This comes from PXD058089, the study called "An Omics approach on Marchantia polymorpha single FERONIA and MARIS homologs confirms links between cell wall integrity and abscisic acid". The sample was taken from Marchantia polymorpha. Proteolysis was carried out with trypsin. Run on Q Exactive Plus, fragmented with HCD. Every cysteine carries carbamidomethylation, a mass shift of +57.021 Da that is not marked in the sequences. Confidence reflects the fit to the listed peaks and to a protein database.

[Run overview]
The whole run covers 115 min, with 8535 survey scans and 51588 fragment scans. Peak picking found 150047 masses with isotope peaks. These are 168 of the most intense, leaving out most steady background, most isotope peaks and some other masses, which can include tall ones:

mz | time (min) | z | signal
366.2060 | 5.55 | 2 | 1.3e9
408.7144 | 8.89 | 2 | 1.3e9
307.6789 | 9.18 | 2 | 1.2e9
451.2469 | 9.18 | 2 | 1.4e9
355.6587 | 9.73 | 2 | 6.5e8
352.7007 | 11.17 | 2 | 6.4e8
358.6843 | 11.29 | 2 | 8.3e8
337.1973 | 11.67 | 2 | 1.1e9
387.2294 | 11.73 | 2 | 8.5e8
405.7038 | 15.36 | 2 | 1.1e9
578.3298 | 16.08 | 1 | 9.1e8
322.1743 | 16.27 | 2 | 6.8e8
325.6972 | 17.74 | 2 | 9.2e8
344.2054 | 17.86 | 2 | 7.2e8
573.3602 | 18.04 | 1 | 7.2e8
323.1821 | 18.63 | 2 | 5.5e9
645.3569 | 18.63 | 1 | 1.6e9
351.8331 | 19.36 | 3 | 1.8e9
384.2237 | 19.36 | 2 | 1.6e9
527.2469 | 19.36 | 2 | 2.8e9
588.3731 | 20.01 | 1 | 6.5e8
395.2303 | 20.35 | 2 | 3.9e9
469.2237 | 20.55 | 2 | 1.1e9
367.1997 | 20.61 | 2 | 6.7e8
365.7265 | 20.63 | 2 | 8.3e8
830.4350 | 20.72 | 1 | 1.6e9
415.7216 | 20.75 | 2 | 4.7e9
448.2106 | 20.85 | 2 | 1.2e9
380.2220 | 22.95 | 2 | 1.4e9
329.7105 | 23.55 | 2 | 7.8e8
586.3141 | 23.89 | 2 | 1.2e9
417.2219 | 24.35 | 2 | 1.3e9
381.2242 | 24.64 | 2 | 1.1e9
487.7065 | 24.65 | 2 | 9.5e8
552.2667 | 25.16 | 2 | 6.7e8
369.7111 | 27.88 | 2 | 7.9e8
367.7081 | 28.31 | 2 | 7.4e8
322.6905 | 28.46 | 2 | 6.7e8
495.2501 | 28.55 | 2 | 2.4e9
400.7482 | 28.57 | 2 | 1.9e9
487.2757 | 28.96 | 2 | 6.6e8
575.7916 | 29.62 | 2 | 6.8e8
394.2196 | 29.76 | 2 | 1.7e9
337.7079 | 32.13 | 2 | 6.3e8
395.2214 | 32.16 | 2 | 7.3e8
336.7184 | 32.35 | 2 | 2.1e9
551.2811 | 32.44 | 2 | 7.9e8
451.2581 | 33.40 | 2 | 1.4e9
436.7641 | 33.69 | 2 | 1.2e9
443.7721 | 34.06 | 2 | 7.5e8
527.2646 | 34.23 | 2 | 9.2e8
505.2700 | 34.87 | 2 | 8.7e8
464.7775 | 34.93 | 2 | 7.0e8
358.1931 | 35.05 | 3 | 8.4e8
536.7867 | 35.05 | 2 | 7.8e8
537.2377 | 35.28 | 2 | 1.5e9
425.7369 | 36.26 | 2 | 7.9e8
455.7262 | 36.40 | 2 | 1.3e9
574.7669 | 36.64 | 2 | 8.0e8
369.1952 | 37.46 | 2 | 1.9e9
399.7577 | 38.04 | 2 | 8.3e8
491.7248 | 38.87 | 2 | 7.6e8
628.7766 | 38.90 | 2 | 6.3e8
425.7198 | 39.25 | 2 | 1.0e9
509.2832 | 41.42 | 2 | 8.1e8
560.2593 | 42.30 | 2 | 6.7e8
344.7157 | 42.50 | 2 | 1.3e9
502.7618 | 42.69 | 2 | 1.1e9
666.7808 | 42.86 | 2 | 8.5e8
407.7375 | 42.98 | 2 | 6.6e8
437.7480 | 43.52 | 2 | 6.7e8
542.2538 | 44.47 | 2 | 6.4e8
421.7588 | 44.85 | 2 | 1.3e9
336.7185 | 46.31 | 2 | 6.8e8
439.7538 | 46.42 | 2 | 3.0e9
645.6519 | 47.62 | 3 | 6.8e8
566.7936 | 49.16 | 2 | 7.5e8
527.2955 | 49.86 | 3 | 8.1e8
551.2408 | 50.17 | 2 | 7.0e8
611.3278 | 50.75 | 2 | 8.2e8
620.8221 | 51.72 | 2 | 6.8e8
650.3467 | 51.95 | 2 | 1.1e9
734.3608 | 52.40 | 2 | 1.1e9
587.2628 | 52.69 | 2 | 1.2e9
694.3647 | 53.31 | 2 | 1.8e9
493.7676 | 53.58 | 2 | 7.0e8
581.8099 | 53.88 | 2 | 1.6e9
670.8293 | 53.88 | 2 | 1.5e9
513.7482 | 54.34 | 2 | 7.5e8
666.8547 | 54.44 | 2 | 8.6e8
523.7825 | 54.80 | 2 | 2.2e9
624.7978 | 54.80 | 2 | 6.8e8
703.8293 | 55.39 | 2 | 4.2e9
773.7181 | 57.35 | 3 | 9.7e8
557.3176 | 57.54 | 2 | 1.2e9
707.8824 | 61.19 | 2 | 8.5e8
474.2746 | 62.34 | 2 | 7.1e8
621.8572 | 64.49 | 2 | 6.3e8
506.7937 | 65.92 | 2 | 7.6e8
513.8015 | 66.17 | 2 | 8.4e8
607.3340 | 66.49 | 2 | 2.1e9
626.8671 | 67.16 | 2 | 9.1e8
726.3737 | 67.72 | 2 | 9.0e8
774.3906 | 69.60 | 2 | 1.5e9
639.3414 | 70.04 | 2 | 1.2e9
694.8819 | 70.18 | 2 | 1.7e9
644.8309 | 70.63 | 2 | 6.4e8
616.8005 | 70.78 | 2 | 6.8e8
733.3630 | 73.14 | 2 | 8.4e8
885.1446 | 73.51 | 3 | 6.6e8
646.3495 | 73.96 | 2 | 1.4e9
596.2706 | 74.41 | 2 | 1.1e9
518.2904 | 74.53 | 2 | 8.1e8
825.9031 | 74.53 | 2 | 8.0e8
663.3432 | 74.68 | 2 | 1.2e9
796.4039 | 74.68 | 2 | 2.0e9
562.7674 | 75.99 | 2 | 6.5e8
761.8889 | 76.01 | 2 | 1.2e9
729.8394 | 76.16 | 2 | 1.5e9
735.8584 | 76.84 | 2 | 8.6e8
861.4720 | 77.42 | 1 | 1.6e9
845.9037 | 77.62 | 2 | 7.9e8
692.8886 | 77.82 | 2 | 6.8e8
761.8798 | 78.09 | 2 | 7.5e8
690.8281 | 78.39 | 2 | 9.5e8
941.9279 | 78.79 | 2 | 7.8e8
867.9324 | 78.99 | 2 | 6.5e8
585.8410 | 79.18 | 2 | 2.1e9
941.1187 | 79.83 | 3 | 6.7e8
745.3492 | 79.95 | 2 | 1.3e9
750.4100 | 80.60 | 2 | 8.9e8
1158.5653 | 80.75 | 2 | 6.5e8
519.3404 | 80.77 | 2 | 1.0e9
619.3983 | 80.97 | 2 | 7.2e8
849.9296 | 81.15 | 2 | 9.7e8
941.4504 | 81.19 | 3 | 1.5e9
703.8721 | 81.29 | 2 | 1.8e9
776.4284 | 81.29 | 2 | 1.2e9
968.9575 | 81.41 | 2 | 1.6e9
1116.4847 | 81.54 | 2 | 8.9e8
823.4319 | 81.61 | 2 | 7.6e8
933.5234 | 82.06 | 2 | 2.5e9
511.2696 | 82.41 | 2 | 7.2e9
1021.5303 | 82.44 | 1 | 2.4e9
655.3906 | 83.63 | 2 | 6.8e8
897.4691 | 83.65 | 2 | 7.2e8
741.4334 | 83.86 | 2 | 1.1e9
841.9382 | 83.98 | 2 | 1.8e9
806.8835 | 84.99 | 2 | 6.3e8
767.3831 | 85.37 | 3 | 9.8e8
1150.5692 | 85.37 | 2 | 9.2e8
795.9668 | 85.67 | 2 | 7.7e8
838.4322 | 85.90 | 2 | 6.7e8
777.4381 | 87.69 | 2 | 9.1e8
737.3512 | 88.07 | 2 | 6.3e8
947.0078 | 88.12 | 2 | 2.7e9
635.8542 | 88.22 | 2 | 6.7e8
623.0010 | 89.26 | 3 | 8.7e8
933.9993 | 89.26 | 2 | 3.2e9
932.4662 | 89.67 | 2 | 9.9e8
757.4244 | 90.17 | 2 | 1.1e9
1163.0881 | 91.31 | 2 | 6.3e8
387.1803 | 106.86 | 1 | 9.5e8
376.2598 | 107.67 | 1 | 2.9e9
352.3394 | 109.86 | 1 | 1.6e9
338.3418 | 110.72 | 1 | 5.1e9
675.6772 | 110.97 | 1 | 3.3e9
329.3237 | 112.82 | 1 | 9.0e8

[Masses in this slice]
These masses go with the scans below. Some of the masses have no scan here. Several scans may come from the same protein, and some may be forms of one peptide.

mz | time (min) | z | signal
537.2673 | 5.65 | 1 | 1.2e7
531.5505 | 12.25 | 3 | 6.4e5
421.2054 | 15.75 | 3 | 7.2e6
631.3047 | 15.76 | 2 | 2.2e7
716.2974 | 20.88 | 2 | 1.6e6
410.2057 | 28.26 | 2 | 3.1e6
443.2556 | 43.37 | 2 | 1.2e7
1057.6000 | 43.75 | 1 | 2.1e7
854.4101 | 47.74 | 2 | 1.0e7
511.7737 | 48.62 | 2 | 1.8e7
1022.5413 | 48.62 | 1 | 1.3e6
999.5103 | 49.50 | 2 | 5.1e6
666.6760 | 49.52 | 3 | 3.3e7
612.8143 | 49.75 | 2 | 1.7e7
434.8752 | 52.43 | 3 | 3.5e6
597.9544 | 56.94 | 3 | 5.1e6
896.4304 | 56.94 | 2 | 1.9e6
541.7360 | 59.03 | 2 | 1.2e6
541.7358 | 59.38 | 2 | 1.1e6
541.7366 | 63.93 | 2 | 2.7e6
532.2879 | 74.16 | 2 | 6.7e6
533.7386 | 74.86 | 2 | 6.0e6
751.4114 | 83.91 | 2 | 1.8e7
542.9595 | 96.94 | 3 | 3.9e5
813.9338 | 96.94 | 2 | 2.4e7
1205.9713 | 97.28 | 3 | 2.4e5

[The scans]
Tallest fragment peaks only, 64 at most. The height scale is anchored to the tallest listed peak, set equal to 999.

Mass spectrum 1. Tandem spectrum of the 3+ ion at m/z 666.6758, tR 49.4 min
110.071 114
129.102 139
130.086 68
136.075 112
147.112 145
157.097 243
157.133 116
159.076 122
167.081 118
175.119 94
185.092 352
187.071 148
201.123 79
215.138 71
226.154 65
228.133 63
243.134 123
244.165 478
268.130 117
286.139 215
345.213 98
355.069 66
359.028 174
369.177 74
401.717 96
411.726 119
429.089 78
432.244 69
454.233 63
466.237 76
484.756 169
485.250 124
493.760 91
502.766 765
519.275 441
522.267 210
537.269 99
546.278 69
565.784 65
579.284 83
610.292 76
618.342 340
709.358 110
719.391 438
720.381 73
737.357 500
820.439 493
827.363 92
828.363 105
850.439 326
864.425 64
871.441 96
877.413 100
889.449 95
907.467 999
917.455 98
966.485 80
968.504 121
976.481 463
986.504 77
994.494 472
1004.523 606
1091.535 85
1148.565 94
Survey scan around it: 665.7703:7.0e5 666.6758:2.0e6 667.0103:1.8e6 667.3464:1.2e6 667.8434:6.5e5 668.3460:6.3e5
Peptide: DAVVHGSALGSPSTTVSSTPK
Est. probability: 99%
Ion assignments: 110.07 immonium H, 129.10 y1-H2O, 130.09 y1-NH3, 147.11 y1, 157.10 internal SP-CO, 159.08 a2, 167.08 internal SP-H2O, 185.09 internal SP, 187.07 b2, 201.12 internal TV, 226.15 y2-H2O, 244.17 y2, 268.13 b3-H2O, 286.14 b3, 345.21 y3, 369.18 b8 2+, 401.72 y8-H2O 2+, 432.24 y4, 454.23 b10 2+, 493.76 y10-H2O 2+, 502.77 y10 2+, 519.28 y5, 522.27 b5, 537.27 b12-H2O 2+, 546.28 b12 2+, 565.78 y12-H2O 2+, 579.28 b6, 618.34 y6, 709.36 a8, 719.39 y7, 737.36 b8, 820.44 y8, 850.44 b9, 889.45 b10-H2O, 907.47 b10, 917.46 b20-H2O 2+, 976.48 b11-H2O, 986.50 y10-H2O, 994.49 b11, 1004.52 y10, 1091.54 b12, 1148.57 y12

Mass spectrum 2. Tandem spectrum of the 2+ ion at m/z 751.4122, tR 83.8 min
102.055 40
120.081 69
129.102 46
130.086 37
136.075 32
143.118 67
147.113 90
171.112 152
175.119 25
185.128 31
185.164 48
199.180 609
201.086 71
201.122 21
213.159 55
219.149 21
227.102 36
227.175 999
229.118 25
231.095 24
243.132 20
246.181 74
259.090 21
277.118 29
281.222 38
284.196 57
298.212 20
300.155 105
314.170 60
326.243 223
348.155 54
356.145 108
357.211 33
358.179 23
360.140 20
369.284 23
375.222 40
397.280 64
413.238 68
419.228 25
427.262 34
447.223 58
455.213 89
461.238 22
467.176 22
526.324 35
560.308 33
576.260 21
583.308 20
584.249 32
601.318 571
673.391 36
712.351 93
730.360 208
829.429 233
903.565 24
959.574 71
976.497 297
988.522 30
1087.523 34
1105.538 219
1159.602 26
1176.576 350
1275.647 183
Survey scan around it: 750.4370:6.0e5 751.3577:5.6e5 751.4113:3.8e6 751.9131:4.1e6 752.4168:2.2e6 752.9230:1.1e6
Peptide: LLVAEFVEPEEVK
Est. probability: 99%
Ion assignments: 102.06 immonium E, 120.08 immonium F, 129.10 y1-H2O, 130.09 y1-NH3, 143.12 internal VA-CO, 147.11 y1, 171.11 internal VA, 185.16 internal LV-CO, 199.18 a2, 201.09 internal AE, 201.12 internal VE-CO, 213.16 internal LV, 227.10 internal EP, 227.18 b2, 229.12 internal VE, 231.10 internal EE-CO, 246.18 y2, 259.09 internal EE, 277.12 internal EF, 284.20 internal LVA, 300.16 internal VAE, 326.24 b3, 348.16 internal AEF, 356.15 internal EPE, 357.21 y3-H2O, 369.28 a4, 375.22 y3, 397.28 b4, 413.24 internal LVAE, 447.22 internal VAEF, 455.21 internal VEPE, 526.32 b5, 583.31 y5-H2O, 601.32 y5, 673.39 b6, 712.35 y6-H2O, 730.36 y6, 829.43 y7, 976.50 y8, 1087.52 y9-H2O, 1105.54 y9, 1176.58 y10, 1275.65 y11

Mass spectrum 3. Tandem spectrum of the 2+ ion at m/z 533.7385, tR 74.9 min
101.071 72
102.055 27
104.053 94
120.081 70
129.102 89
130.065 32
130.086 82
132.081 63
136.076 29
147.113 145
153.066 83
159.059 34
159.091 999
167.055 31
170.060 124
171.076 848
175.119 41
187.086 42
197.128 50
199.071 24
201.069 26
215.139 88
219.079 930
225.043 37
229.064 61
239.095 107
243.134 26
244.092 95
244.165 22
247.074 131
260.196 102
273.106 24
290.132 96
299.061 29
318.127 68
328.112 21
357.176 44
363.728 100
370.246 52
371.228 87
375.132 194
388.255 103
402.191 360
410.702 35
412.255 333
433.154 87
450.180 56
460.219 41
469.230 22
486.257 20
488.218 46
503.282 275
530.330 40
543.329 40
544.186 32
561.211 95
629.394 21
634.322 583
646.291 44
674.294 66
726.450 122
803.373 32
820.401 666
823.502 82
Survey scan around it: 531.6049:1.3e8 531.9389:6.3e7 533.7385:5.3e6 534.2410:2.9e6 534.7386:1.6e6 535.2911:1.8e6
Peptide: DMWMDQIK
Est. probability: 99%
Ion assignments: 101.07 immonium Q, 104.05 immonium M, 129.10 y1-H2O, 130.09 y1-NH3, 147.11 y1, 159.09 immonium W, 219.08 a2, 229.06 b2-H2O, 244.09 internal DQ, 247.07 b2, 260.20 y2, 290.13 internal MW-CO, 318.13 internal MW, 357.18 internal DQI, 370.25 y3-H2O, 371.23 y3-NH3, 375.13 internal MDQ, 388.26 y3, 402.19 y6-NH3 2+, 410.70 y6 2+, 433.15 b3, 486.26 y4-NH3, 488.22 internal MDQI, 503.28 y4, 561.21 internal WMDQ, 634.32 y5, 803.37 y6-NH3, 820.40 y6
Apparently also in the isolation window: ELPPVLIER/2 at m/z 533.32, with 175.12 y1, 243.13 b2, 530.33 y4, 629.39 y5, 726.45 y6, 823.50 y7

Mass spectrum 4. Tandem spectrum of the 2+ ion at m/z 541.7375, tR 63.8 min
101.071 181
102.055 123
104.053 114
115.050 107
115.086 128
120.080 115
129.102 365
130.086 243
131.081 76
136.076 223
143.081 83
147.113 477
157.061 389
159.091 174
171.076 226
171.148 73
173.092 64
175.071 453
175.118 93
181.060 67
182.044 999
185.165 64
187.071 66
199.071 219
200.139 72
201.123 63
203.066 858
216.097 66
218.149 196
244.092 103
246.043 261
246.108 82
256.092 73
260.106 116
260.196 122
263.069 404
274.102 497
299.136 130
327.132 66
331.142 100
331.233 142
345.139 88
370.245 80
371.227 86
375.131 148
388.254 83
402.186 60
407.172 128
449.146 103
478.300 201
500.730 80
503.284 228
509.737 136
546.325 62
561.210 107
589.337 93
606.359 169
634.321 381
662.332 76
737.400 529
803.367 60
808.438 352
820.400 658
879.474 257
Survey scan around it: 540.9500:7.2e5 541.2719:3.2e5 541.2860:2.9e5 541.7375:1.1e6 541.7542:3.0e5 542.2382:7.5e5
Compared with scan 3, this peptide measures about 16.00 Da heavier. Recurring here: scan 3's y1, y2, y3, y4, y5 and y6. Moved by the same mass: scan 3's b2 to 263.07, b3 to 449.15.
Peptide: DM(ox)WMDQIK
Est. probability: 99%
Ion assignments: 101.07 immonium Q, 104.05 immonium M, 129.10 y1-H2O, 130.09 y1-NH3, 147.11 y1, 159.09 immonium W, 199.07 b2-CH4SO, 260.20 y2, 263.07 b2, 370.25 y3-H2O, 371.23 y3-NH3, 375.13 internal MDQ, 388.25 y3, 402.19 y6-NH3 2+, 449.15 b3, 503.28 y4, 509.74 prec-CH4SO 2+, 561.21 internal WMDQ, 634.32 y5, 803.37 y6-NH3, 820.40 y6
Apparently also in the isolation window: SDAAMQFLAK/2 at m/z 541.27, with 203.07 b2, 218.15 y2, 274.10 b3, 331.23 y3, 345.14 b4, 478.30 y4, 606.36 y5, 737.40 y6, 808.44 y7, 879.47 y8

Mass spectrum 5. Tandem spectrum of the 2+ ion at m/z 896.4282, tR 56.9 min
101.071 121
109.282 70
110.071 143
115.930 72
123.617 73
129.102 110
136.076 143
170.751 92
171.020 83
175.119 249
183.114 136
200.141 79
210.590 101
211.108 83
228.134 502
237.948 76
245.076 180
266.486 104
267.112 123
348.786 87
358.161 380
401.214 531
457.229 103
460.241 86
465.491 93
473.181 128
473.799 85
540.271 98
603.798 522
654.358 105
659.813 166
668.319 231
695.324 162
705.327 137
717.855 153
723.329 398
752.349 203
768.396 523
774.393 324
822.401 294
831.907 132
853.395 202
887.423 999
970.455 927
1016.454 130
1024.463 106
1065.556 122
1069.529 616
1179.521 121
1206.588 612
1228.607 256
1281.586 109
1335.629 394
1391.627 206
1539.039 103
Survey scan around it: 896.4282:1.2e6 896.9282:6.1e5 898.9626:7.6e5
Peptide: EDLVEHVSDNGPVPER
Est. probability: 99%
Ion assignments: 110.07 immonium H, 175.12 y1, 245.08 b2, 358.16 b3, 401.21 y3, 457.23 b4, 603.80 y11 2+, 654.36 y6, 659.81 y12-NH3 2+, 668.32 y12 2+, 705.33 b6-H2O, 717.86 y13 2+, 723.33 b6, 768.40 y7, 774.39 y14 2+, 822.40 b7, 831.91 y15 2+, 887.42 prec-H2O 2+, 970.46 y9, 1024.46 b9, 1069.53 y10, 1206.59 y11, 1335.63 y12, 1391.63 b13

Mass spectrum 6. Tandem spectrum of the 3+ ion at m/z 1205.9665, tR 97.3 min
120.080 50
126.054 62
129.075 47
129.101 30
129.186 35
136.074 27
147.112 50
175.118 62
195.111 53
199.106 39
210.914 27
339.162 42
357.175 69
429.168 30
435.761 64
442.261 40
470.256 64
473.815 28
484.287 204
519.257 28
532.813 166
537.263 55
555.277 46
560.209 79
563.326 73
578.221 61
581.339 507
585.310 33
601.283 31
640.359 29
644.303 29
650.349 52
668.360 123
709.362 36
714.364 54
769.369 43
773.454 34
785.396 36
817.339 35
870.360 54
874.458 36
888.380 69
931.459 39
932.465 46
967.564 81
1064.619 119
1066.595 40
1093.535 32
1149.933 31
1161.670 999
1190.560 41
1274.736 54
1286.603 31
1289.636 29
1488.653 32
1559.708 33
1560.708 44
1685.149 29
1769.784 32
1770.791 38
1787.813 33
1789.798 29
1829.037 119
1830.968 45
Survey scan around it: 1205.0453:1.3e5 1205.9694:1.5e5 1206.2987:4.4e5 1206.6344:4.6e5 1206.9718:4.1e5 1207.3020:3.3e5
Peptide: GSGSSAMPAAAPMGLMALSVPTPTSALPPPPPLPPPPR
Est. probability: 90%
Ion assignments: 175.12 y1, 195.11 internal PP, 199.11 internal PT, 357.18 internal PTSA, 429.17 b6-H2O, 435.76 y8 2+, 470.26 internal PTSAL, 484.29 y9 2+, 532.81 y10 2+, 555.28 internal PTPTSA, 560.21 b7-H2O, 563.33 y5, 578.22 b7, 581.34 y11 2+, 601.28 internal PMGLMA, 773.45 y7, 817.34 b10, 888.38 b11, 967.56 y9, 1064.62 y10, 1161.67 y11, 1488.65 b17

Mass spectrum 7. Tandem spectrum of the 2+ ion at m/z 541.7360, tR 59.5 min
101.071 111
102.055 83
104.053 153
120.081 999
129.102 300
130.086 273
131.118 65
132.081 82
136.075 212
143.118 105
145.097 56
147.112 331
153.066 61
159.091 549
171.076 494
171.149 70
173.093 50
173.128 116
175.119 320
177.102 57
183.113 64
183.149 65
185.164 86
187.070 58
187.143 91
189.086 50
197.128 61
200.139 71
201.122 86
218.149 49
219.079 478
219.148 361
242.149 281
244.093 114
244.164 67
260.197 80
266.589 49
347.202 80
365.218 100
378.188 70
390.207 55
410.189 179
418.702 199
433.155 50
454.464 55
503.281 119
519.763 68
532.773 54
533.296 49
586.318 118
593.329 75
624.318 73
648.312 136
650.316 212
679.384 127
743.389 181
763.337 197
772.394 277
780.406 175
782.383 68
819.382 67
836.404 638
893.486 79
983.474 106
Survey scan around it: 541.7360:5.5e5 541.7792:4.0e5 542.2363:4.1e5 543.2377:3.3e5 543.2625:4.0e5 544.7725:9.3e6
The same precursor as scan 4, but 4 min earlier. A modification may sit on another residue here, which would move the fragments between the two sites. Shared peaks include that scan's y1, y2 and y4.
Peptide: DMWM(ox)DQIK
Est. probability: 98%
Ion assignments: 101.07 immonium Q, 104.05 immonium M, 129.10 y1-H2O, 130.09 y1-NH3, 147.11 y1, 159.09 immonium W, 219.08 a2, 260.20 y2, 410.19 y6-NH3 2+, 418.70 y6 2+, 433.16 b3, 503.28 y4, 586.32 y5-CH4SO, 650.32 y5, 772.39 y6-CH4SO, 836.40 y6

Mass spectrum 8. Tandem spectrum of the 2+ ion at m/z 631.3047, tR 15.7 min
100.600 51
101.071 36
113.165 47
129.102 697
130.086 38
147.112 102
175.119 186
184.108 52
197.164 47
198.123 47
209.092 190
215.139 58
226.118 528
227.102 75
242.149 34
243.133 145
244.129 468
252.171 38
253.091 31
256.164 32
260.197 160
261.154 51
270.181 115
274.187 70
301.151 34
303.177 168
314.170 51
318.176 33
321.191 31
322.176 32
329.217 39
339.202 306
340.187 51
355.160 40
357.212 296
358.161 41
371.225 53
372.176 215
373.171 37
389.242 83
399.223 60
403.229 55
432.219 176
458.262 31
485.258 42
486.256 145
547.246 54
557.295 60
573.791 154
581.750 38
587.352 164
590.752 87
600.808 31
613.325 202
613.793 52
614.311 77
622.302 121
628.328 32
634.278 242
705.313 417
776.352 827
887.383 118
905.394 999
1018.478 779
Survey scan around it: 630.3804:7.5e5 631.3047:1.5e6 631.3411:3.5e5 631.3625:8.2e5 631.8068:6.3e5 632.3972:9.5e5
Peptide: DKLEAASDEQR
Est. probability: 99%
Ion assignments: 101.07 immonium Q, 175.12 y1, 215.14 internal LE-CO, 226.12 b2-H2O, 227.10 b2-NH3, 243.13 internal LE, 244.13 b2, 303.18 y2, 314.17 internal LEA, 329.22 a3, 339.20 b3-H2O, 340.19 b3-NH3, 357.21 b3, 371.23 internal KLE, 432.22 y3, 458.26 a4, 486.26 b4, 547.25 y4, 557.30 b5, 573.79 y10 2+, 622.30 prec-H2O 2+, 628.33 b6, 634.28 y5, 705.31 y6, 776.35 y7, 887.38 y8-H2O, 905.39 y8, 1018.48 y9

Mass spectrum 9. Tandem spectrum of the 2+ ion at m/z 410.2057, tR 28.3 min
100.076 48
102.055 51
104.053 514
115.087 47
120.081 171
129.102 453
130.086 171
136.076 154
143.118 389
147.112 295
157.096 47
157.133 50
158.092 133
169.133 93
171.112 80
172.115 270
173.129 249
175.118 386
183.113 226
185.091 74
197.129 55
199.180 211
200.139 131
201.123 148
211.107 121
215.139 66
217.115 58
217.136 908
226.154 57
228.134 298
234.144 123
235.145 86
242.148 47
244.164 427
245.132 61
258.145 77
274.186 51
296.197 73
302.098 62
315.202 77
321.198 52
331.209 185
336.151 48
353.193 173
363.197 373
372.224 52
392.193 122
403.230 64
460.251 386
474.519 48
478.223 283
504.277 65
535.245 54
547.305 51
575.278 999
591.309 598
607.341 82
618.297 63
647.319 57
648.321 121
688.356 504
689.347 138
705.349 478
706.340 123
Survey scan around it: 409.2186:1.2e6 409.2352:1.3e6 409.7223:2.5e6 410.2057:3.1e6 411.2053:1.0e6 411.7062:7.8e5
Peptide: MLDEGVR
Est. probability: 99%
Ion assignments: 102.06 immonium E, 104.05 immonium M, 158.09 y1-NH3, 175.12 y1, 217.14 a2, 245.13 b2, 274.19 y2, 302.10 internal DEG, 331.21 y3, 460.25 y4, 575.28 y5, 688.36 y6

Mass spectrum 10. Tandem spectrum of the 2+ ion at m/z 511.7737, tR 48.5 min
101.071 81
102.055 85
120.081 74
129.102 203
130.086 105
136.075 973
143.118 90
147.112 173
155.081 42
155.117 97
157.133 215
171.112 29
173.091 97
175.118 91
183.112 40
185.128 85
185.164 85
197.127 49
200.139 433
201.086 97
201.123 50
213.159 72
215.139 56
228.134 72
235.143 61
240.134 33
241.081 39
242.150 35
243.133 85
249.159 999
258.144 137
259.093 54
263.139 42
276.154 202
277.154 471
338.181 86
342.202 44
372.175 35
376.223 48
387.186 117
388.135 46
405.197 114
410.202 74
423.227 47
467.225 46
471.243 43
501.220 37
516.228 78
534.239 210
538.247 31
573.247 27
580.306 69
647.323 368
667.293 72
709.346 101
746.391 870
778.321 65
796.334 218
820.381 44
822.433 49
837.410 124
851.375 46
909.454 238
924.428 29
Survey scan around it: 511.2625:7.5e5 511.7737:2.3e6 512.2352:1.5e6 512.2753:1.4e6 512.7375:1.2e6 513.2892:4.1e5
Peptide: LYVIEEEK
Est. probability: 99%
Ion assignments: 102.06 immonium E, 129.10 y1-H2O, 130.09 y1-NH3, 136.08 immonium Y, 147.11 y1, 185.16 internal VI-CO, 213.16 internal VI, 215.14 internal IE-CO, 235.14 internal YV-CO, 241.08 internal EE-H2O, 243.13 internal IE, 249.16 a2, 258.14 y2-H2O, 259.09 internal EE, 263.14 internal YV, 276.15 y2, 277.15 b2, 342.20 internal VIE, 372.18 internal IEE, 376.22 b3, 387.19 y3-H2O, 388.14 internal EEE, 405.20 y3, 471.24 internal VIEE, 501.22 internal IEEE, 516.23 y4-H2O, 534.24 y4, 647.32 y5, 746.39 y6, 909.45 y7

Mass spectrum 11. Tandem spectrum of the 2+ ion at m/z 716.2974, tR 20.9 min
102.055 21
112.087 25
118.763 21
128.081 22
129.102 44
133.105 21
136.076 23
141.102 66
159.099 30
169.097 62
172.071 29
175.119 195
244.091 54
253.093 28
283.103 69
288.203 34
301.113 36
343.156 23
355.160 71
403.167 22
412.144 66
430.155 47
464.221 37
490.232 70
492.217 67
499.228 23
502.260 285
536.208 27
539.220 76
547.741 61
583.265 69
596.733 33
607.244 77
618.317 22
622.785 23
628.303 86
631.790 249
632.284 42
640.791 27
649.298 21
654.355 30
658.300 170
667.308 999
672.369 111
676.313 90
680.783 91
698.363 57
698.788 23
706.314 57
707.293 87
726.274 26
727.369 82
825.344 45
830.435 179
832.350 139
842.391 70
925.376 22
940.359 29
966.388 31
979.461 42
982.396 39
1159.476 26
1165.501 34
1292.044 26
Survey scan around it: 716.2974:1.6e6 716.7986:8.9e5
Peptide: APADHDVGS(ph)PTER
Est. probability: 98%
Ion assignments: 102.06 immonium E, 112.09 immonium R-NH3, 141.10 a2, 169.10 b2, 175.12 y1, 253.09 internal DH, 355.16 b4, 464.22 a5, 490.23 y9-H3PO4 2+, 492.22 b5, 502.26 y4, 536.21 internal PADHD, 539.22 y9 2+, 547.74 y10-H3PO4 2+, 583.27 y11-H3PO4 2+, 596.73 y10 2+, 607.24 b6, 628.30 y6-H3PO4, 631.79 y12-H3PO4 2+, 667.31 prec-H3PO4 2+, 680.78 y12 2+, 706.31 b7, 707.29 prec-H2O 2+, 726.27 y6, 727.37 y7-H3PO4, 825.34 y7, 832.35 b9-H3PO4, 842.39 y8-H3PO4, 979.46 y9-H3PO4

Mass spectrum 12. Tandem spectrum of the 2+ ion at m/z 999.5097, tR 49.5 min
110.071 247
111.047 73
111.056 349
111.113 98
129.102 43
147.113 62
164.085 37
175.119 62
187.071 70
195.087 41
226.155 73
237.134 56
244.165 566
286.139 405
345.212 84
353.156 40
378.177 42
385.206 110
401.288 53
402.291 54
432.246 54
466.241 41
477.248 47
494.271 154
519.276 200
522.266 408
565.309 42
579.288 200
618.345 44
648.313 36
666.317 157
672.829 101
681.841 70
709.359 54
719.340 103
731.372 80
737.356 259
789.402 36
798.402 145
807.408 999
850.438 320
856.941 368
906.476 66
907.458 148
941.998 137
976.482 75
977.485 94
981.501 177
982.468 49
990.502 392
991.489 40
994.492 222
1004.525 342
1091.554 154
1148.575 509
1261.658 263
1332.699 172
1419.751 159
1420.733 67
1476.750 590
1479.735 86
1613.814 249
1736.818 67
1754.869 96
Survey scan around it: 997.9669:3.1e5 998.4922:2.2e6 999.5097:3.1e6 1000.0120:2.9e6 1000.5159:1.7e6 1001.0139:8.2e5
The same neutral mass as scan 1, at another charge and at about the same time. Recurring here: scan 1's y1, y2, y3, y4, y5, y6, y10 and y12.
Peptide: DAVVHGSALGSPSTTVSSTPK
Est. probability: 99%
Ion assignments: 110.07 immonium H, 129.10 y1-H2O, 147.11 y1, 187.07 b2, 195.09 internal HG, 226.16 y2-H2O, 237.13 internal VH, 244.17 y2, 286.14 b3, 345.21 y3, 353.16 internal HGSA, 385.21 b4, 432.25 y4, 494.27 a5, 519.28 y5, 522.27 b5, 579.29 b6, 618.35 y6, 648.31 b7-H2O, 666.32 b7, 681.84 b15-H2O 2+, 709.36 a8, 719.34 b8-H2O, 731.37 b16-H2O 2+, 737.36 b8, 798.40 y17-H2O 2+, 807.41 y17 2+, 850.44 b9, 856.94 y18 2+, 906.48 y19 2+, 907.46 b10, 942.00 y20 2+, 976.48 b11-H2O, 990.50 prec-H2O 2+, 994.49 b11, 1004.53 y10, 1091.55 b12, 1148.58 y12, 1261.66 y13, 1332.70 y14, 1476.75 y16, 1479.74 b16, 1613.81 y17, 1754.87 b19

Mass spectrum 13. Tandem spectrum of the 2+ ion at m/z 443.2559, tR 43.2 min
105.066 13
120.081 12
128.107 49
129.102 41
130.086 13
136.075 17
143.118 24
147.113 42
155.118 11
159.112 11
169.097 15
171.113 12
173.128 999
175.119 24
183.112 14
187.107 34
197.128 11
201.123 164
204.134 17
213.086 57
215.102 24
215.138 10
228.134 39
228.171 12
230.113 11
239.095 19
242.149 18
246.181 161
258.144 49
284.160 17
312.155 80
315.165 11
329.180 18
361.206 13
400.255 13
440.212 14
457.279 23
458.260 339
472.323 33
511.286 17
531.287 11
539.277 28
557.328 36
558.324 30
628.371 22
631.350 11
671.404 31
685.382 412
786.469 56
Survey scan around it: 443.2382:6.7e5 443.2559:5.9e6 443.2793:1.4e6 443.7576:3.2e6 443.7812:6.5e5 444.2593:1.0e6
Peptide: SIGAVPDVK
Est. probability: 99%
Ion assignments: 129.10 y1-H2O, 130.09 y1-NH3, 143.12 internal IG-CO, 147.11 y1, 171.11 internal IG, 173.13 a2, 183.11 b2-H2O, 187.11 internal DV-CO, 197.13 internal VP, 201.12 b2, 213.09 internal PD, 215.10 internal DV, 228.13 internal GAV, 228.17 y2-H2O, 242.15 internal IGA, 246.18 y2, 258.14 b3, 312.16 internal VPD, 329.18 b4, 361.21 y3, 458.26 y4, 557.33 y5, 628.37 y6, 685.38 y7

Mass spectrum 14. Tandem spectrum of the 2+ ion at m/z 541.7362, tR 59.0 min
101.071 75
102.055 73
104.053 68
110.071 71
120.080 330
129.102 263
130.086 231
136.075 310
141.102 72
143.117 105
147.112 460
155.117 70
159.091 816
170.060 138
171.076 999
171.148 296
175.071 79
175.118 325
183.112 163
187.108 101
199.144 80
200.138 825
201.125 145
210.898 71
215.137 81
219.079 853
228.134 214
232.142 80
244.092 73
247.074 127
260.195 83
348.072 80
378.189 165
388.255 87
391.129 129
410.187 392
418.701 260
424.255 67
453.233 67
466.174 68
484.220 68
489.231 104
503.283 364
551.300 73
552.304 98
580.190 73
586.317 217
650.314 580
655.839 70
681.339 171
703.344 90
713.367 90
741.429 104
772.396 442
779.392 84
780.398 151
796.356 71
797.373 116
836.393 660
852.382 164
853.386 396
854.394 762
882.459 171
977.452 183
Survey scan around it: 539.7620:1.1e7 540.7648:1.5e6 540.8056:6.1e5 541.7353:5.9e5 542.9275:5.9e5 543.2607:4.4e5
Same precursor as scan 7. Shared peaks include scan 7's y1, y2, y4, y5, y6 and y6 2+.
Peptide: DMWM(ox)DQIK
Est. probability: 99%
Ion assignments: 101.07 immonium Q, 104.05 immonium M, 129.10 y1-H2O, 130.09 y1-NH3, 147.11 y1, 159.09 immonium W, 219.08 a2, 247.07 b2, 260.20 y2, 388.26 y3, 391.13 internal M(ox)DQ, 410.19 y6-NH3 2+, 418.70 y6 2+, 484.22 y7 2+, 503.28 y4, 580.19 b4, 586.32 y5-CH4SO, 650.31 y5, 772.40 y6-CH4SO, 836.39 y6

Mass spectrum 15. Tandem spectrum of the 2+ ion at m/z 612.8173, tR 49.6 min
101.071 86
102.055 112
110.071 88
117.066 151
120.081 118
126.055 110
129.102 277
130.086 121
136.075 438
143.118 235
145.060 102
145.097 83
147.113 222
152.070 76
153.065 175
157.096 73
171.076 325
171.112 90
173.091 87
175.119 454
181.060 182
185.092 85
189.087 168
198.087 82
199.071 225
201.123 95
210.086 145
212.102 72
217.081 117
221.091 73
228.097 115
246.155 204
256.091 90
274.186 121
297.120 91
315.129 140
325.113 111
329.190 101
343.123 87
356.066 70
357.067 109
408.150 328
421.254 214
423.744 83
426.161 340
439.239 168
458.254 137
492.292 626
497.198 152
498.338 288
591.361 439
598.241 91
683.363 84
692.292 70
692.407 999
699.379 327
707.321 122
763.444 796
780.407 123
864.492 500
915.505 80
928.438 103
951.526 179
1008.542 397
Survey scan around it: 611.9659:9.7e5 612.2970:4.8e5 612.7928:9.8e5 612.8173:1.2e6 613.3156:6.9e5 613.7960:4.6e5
Peptide: ESGSTATVAFVR
Est. probability: 99%
Ion assignments: 102.06 a1, 117.07 internal SG-CO, 120.08 immonium F, 143.12 internal VA-CO, 145.06 internal SG, 145.10 internal TA-CO, 171.11 internal VA, 173.09 internal TA, 175.12 y1, 189.09 a2, 199.07 b2-H2O, 201.12 internal TV, 217.08 b2, 256.09 b3-H2O, 274.19 y2, 343.12 b4-H2O, 421.25 y3, 423.74 y8-H2O 2+, 492.29 y4, 591.36 y5, 692.41 y6, 763.44 y7, 864.49 y8, 951.53 y9, 1008.54 y10

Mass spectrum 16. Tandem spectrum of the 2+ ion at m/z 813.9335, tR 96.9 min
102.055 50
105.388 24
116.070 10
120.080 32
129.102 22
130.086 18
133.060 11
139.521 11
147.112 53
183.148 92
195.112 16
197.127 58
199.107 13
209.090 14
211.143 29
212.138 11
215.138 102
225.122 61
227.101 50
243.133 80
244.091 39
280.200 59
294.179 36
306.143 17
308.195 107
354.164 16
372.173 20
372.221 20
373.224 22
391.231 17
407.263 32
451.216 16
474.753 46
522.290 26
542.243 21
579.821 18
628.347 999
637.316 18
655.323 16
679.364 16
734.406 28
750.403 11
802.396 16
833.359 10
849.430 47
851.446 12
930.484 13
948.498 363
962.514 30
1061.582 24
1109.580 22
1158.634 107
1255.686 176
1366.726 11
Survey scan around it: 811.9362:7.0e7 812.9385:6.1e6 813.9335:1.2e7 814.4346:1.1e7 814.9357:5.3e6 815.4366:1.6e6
Peptide: ELEPPIPTLDDLFK
Est. probability: 99%
Ion assignments: 102.06 a1, 120.08 immonium F, 129.10 y1-H2O, 130.09 y1-NH3, 147.11 y1, 183.15 internal PI-CO, 195.11 internal PP, 199.11 internal PT, 209.09 internal EP-H2O, 211.14 internal PI, 215.14 a2, 225.12 b2-H2O, 227.10 internal EP, 243.13 b2, 294.18 y2, 308.20 internal PPI, 354.16 b3-H2O, 372.17 b3, 407.26 y3, 451.22 b4-H2O, 474.75 y8 2+, 522.29 y4, 542.24 internal PTLDD, 579.82 y10 2+, 628.35 y11 2+, 637.32 y5, 655.32 internal PTLDDL, 679.36 b6, 750.40 y6, 851.45 y7, 930.48 y8-H2O, 948.50 y8, 1061.58 y9, 1158.63 y10, 1255.69 y11, 1366.73 y12-H2O

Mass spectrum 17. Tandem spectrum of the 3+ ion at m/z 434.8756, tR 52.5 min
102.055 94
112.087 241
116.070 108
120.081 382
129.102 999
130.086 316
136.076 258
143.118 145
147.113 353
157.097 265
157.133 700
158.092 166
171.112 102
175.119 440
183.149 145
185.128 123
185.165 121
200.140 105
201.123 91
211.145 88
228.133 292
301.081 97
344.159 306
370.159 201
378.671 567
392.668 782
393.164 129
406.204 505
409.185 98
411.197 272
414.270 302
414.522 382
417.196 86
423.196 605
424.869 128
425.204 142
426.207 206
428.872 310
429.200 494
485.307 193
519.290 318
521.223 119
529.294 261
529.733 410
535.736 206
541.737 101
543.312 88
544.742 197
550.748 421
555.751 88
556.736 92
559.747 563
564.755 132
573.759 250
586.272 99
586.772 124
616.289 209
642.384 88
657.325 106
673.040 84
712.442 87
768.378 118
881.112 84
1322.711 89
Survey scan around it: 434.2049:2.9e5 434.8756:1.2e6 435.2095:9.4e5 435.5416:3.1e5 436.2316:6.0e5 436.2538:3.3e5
Peptide: no peptide assigned

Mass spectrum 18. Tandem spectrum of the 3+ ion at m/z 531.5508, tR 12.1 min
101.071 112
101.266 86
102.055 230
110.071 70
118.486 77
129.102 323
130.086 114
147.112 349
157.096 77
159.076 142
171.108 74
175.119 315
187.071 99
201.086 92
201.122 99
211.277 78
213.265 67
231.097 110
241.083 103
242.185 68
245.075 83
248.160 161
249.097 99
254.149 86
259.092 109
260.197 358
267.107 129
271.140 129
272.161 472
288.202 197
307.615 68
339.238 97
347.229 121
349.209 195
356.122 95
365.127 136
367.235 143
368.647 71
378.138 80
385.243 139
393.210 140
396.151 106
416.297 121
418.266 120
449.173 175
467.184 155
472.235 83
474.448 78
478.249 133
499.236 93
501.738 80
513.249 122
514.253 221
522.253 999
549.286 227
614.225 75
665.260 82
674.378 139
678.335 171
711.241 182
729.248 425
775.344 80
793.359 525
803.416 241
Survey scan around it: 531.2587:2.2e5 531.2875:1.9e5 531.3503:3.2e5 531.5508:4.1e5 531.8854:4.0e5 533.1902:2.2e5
Peptide: EHEAM(ox)DADEAETTK
Est. probability: 99%
Ion assignments: 102.06 a1, 110.07 immonium H, 129.10 y1-H2O, 130.09 y1-NH3, 147.11 y1, 248.16 y2, 249.10 b2-H2O, 267.11 b2, 307.62 b5 2+, 349.21 y3, 356.12 b6-H2O 2+, 365.13 b6 2+, 378.14 b3-H2O, 396.15 b3, 449.17 b4-H2O, 467.18 b4, 478.25 y4, 549.29 y5, 614.23 b5, 678.34 y6, 711.24 b6-H2O, 729.25 b6, 775.34 y7-H2O, 793.36 y7

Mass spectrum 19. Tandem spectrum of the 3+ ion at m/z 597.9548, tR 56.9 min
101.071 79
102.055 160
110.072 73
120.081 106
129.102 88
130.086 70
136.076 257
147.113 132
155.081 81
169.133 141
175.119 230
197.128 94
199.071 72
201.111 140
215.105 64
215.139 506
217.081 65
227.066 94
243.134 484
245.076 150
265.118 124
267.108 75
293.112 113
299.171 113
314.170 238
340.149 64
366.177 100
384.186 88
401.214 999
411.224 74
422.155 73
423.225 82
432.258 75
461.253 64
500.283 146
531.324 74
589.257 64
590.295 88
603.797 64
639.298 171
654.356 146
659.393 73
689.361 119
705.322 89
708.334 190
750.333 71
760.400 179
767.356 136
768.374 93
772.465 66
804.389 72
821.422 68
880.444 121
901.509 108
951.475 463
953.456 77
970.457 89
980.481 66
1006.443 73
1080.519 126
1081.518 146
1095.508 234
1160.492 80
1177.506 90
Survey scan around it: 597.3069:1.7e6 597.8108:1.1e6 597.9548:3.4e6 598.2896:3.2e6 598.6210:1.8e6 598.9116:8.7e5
Same neutral mass as scan 5, in a different charge state and at about the same time. Shared peaks include that scan's b2, y1, y3, y6, y9 and y11 2+.
Peptide: EDLVEHVSDNGPVPER
Est. probability: 99%
Ion assignments: 102.06 a1, 110.07 immonium H, 175.12 y1, 201.11 y3 2+, 217.08 a2, 227.07 b2-H2O, 245.08 b2, 299.17 y5 2+, 340.15 b3-H2O, 366.18 internal VEH, 384.19 y3-NH3, 401.21 y3, 500.28 y4, 589.26 b11-H2O 2+, 603.80 y11 2+, 654.36 y6, 705.32 b6-H2O, 804.39 b7-H2O, 970.46 y9, 1006.44 b9-H2O, 1177.51 b11-H2O
Apparently also in the isolation window: IEALQSEFEK/2 at m/z 597.31, with 147.11 y1, 243.13 b2, 314.17 b3, 423.23 y3, 639.30 y5, 767.36 y6, 880.44 y7, 951.48 y8, 1080.52 y9

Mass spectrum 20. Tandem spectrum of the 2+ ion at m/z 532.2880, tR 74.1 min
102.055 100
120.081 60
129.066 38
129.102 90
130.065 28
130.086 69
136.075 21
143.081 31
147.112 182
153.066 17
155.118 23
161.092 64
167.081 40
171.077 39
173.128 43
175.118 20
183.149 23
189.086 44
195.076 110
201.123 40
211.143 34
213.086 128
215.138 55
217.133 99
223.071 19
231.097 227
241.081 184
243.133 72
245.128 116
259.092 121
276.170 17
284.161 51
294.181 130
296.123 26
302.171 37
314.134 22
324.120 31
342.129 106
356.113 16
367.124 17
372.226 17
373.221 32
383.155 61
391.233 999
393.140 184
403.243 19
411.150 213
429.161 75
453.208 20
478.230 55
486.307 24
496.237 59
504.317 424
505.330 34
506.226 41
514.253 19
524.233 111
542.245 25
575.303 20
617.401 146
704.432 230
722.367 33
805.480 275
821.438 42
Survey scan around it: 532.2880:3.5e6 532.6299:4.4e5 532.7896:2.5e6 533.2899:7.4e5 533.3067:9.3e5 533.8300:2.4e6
Peptide: EETSILPFK
Est. probability: 99%
Ion assignments: 102.06 a1, 120.08 immonium F, 129.10 y1-H2O, 130.09 y1-NH3, 147.11 y1, 161.09 internal TS-CO, 171.08 internal TS-H2O, 173.13 internal SI-CO, 183.15 internal LP-CO, 189.09 internal TS, 201.12 internal SI, 211.14 internal LP, 217.13 internal PF-CO, 231.10 a2, 241.08 b2-H2O, 245.13 internal PF, 259.09 b2, 276.17 y2-H2O, 284.16 internal TSI-H2O, 294.18 y2, 302.17 internal TSI, 342.13 b3-H2O, 373.22 y3-H2O, 391.23 y3, 403.24 y7 2+, 429.16 b4-H2O, 486.31 y4-H2O, 504.32 y4, 542.25 b5-H2O, 617.40 y5, 704.43 y6, 805.48 y7

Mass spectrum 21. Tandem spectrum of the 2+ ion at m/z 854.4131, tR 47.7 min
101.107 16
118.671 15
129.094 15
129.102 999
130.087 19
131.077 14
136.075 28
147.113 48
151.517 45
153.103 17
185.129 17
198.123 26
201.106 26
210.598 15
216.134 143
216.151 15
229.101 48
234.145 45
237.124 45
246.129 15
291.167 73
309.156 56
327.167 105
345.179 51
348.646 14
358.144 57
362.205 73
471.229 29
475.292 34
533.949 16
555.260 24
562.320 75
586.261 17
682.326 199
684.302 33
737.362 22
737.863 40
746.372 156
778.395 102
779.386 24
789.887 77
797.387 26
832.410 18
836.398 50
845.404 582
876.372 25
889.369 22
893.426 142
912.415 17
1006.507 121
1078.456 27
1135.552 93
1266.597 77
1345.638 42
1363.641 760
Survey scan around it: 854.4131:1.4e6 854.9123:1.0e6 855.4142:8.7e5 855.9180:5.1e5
Peptide: ESKPMEIDSESLAGSK
Est. probability: 99%
Ion assignments: 101.11 immonium K, 129.10 y1-H2O, 130.09 y1-NH3, 147.11 y1, 185.13 internal LA, 201.11 internal PM-CO, 216.13 y2-H2O, 229.10 internal PM, 234.15 y2, 291.17 y3, 327.17 b3-H2O, 345.18 b3, 358.14 internal PME, 362.21 y4, 471.23 internal PMEI, 475.29 y5, 555.26 b5-H2O, 562.32 y6, 682.33 y13 2+, 684.30 b6-H2O, 737.36 y14-H2O 2+, 737.86 y14-NH3 2+, 746.37 y14 2+, 778.40 y8, 789.89 y15 2+, 797.39 b7-H2O, 845.40 prec-H2O 2+, 893.43 y9, 912.42 b8-H2O, 1006.51 y10, 1135.55 y11, 1266.60 y12, 1345.64 y13-H2O, 1363.64 y13

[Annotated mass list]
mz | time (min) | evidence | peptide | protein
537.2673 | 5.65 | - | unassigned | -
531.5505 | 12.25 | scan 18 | EHEAM(ox)DADEAETTK | SAP domain-containing protein (A0A176W2N2)
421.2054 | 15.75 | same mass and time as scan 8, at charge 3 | DKLEAASDEQR | SAP domain-containing protein (A0A176W2N2)
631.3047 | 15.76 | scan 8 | DKLEAASDEQR | SAP domain-containing protein (A0A176W2N2)
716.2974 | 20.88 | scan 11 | APADHDVGS(ph)PTER | SAP domain-containing protein (A0A176W2N2)
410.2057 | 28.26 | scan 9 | MLDEGVR | protein-serine/threonine phosphatase (A0AAF6BTY1)
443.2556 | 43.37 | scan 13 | SIGAVPDVK | SAP domain-containing protein (A0A176W2N2)
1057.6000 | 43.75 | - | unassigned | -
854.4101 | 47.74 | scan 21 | ESKPMEIDSESLAGSK | SAP domain-containing protein (A0A176W2N2)
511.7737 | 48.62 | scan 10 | LYVIEEEK | SAP domain-containing protein (A0A176W2N2)
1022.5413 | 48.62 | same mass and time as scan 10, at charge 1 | LYVIEEEK | SAP domain-containing protein (A0A176W2N2)
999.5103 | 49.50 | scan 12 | DAVVHGSALGSPSTTVSSTPK | SAP domain-containing protein (A0A176W2N2)
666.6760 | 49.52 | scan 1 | DAVVHGSALGSPSTTVSSTPK | SAP domain-containing protein (A0A176W2N2)
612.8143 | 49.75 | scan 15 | ESGSTATVAFVR | protein-serine/threonine phosphatase (A0AAF6BTY1)
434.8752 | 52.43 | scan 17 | unassigned | -
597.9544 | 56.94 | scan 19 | EDLVEHVSDNGPVPER | SAP domain-containing protein (A0A176W2N2)
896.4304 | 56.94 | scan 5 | EDLVEHVSDNGPVPER | SAP domain-containing protein (A0A176W2N2)
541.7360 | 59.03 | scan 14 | DMWM(ox)DQIK | SAP domain-containing protein (A0A176W2N2)
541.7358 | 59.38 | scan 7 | DMWM(ox)DQIK | SAP domain-containing protein (A0A176W2N2)
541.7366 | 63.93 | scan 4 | DM(ox)WMDQIK | SAP domain-containing protein (A0A176W2N2)
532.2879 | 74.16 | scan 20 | EETSILPFK | protein-serine/threonine phosphatase (A0AAF6BTY1)
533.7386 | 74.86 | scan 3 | DMWMDQIK | SAP domain-containing protein (A0A176W2N2)
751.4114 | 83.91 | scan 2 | LLVAEFVEPEEVK | SAP domain-containing protein (A0A176W2N2)
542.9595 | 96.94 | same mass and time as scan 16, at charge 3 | ELEPPIPTLDDLFK | SAP domain-containing protein (A0A176W2N2)
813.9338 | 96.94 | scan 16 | ELEPPIPTLDDLFK | SAP domain-containing protein (A0A176W2N2)
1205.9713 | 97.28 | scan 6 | GSGSSAMPAAAPMGLMALSVPTPTSALPPPPPLPPPPR | SAP domain-containing protein (A0A176W2N2)

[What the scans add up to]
- Scans 1, 2, 3, 4, 5, 6, 7, 8, 10, 11, 12, 13, 14, 16, 18, 19 and 21: 12 peptides of SAP domain-containing protein (AXG93_4363s1020, A0A176W2N2). These scans cover residues 96-103, 208-223, 372-384, 397-437, 461-469, 490-510, 581-588, 620-632, 652-689 and 699-712 of its 748 residues.
- Scans 9, 15 and 20: 3 peptides of protein-serine/threonine phosphatase (Mp_6g19810, A0AAF6BTY1). These scans cover residues 222-233, 312-318 and 418-426 of its 428 residues.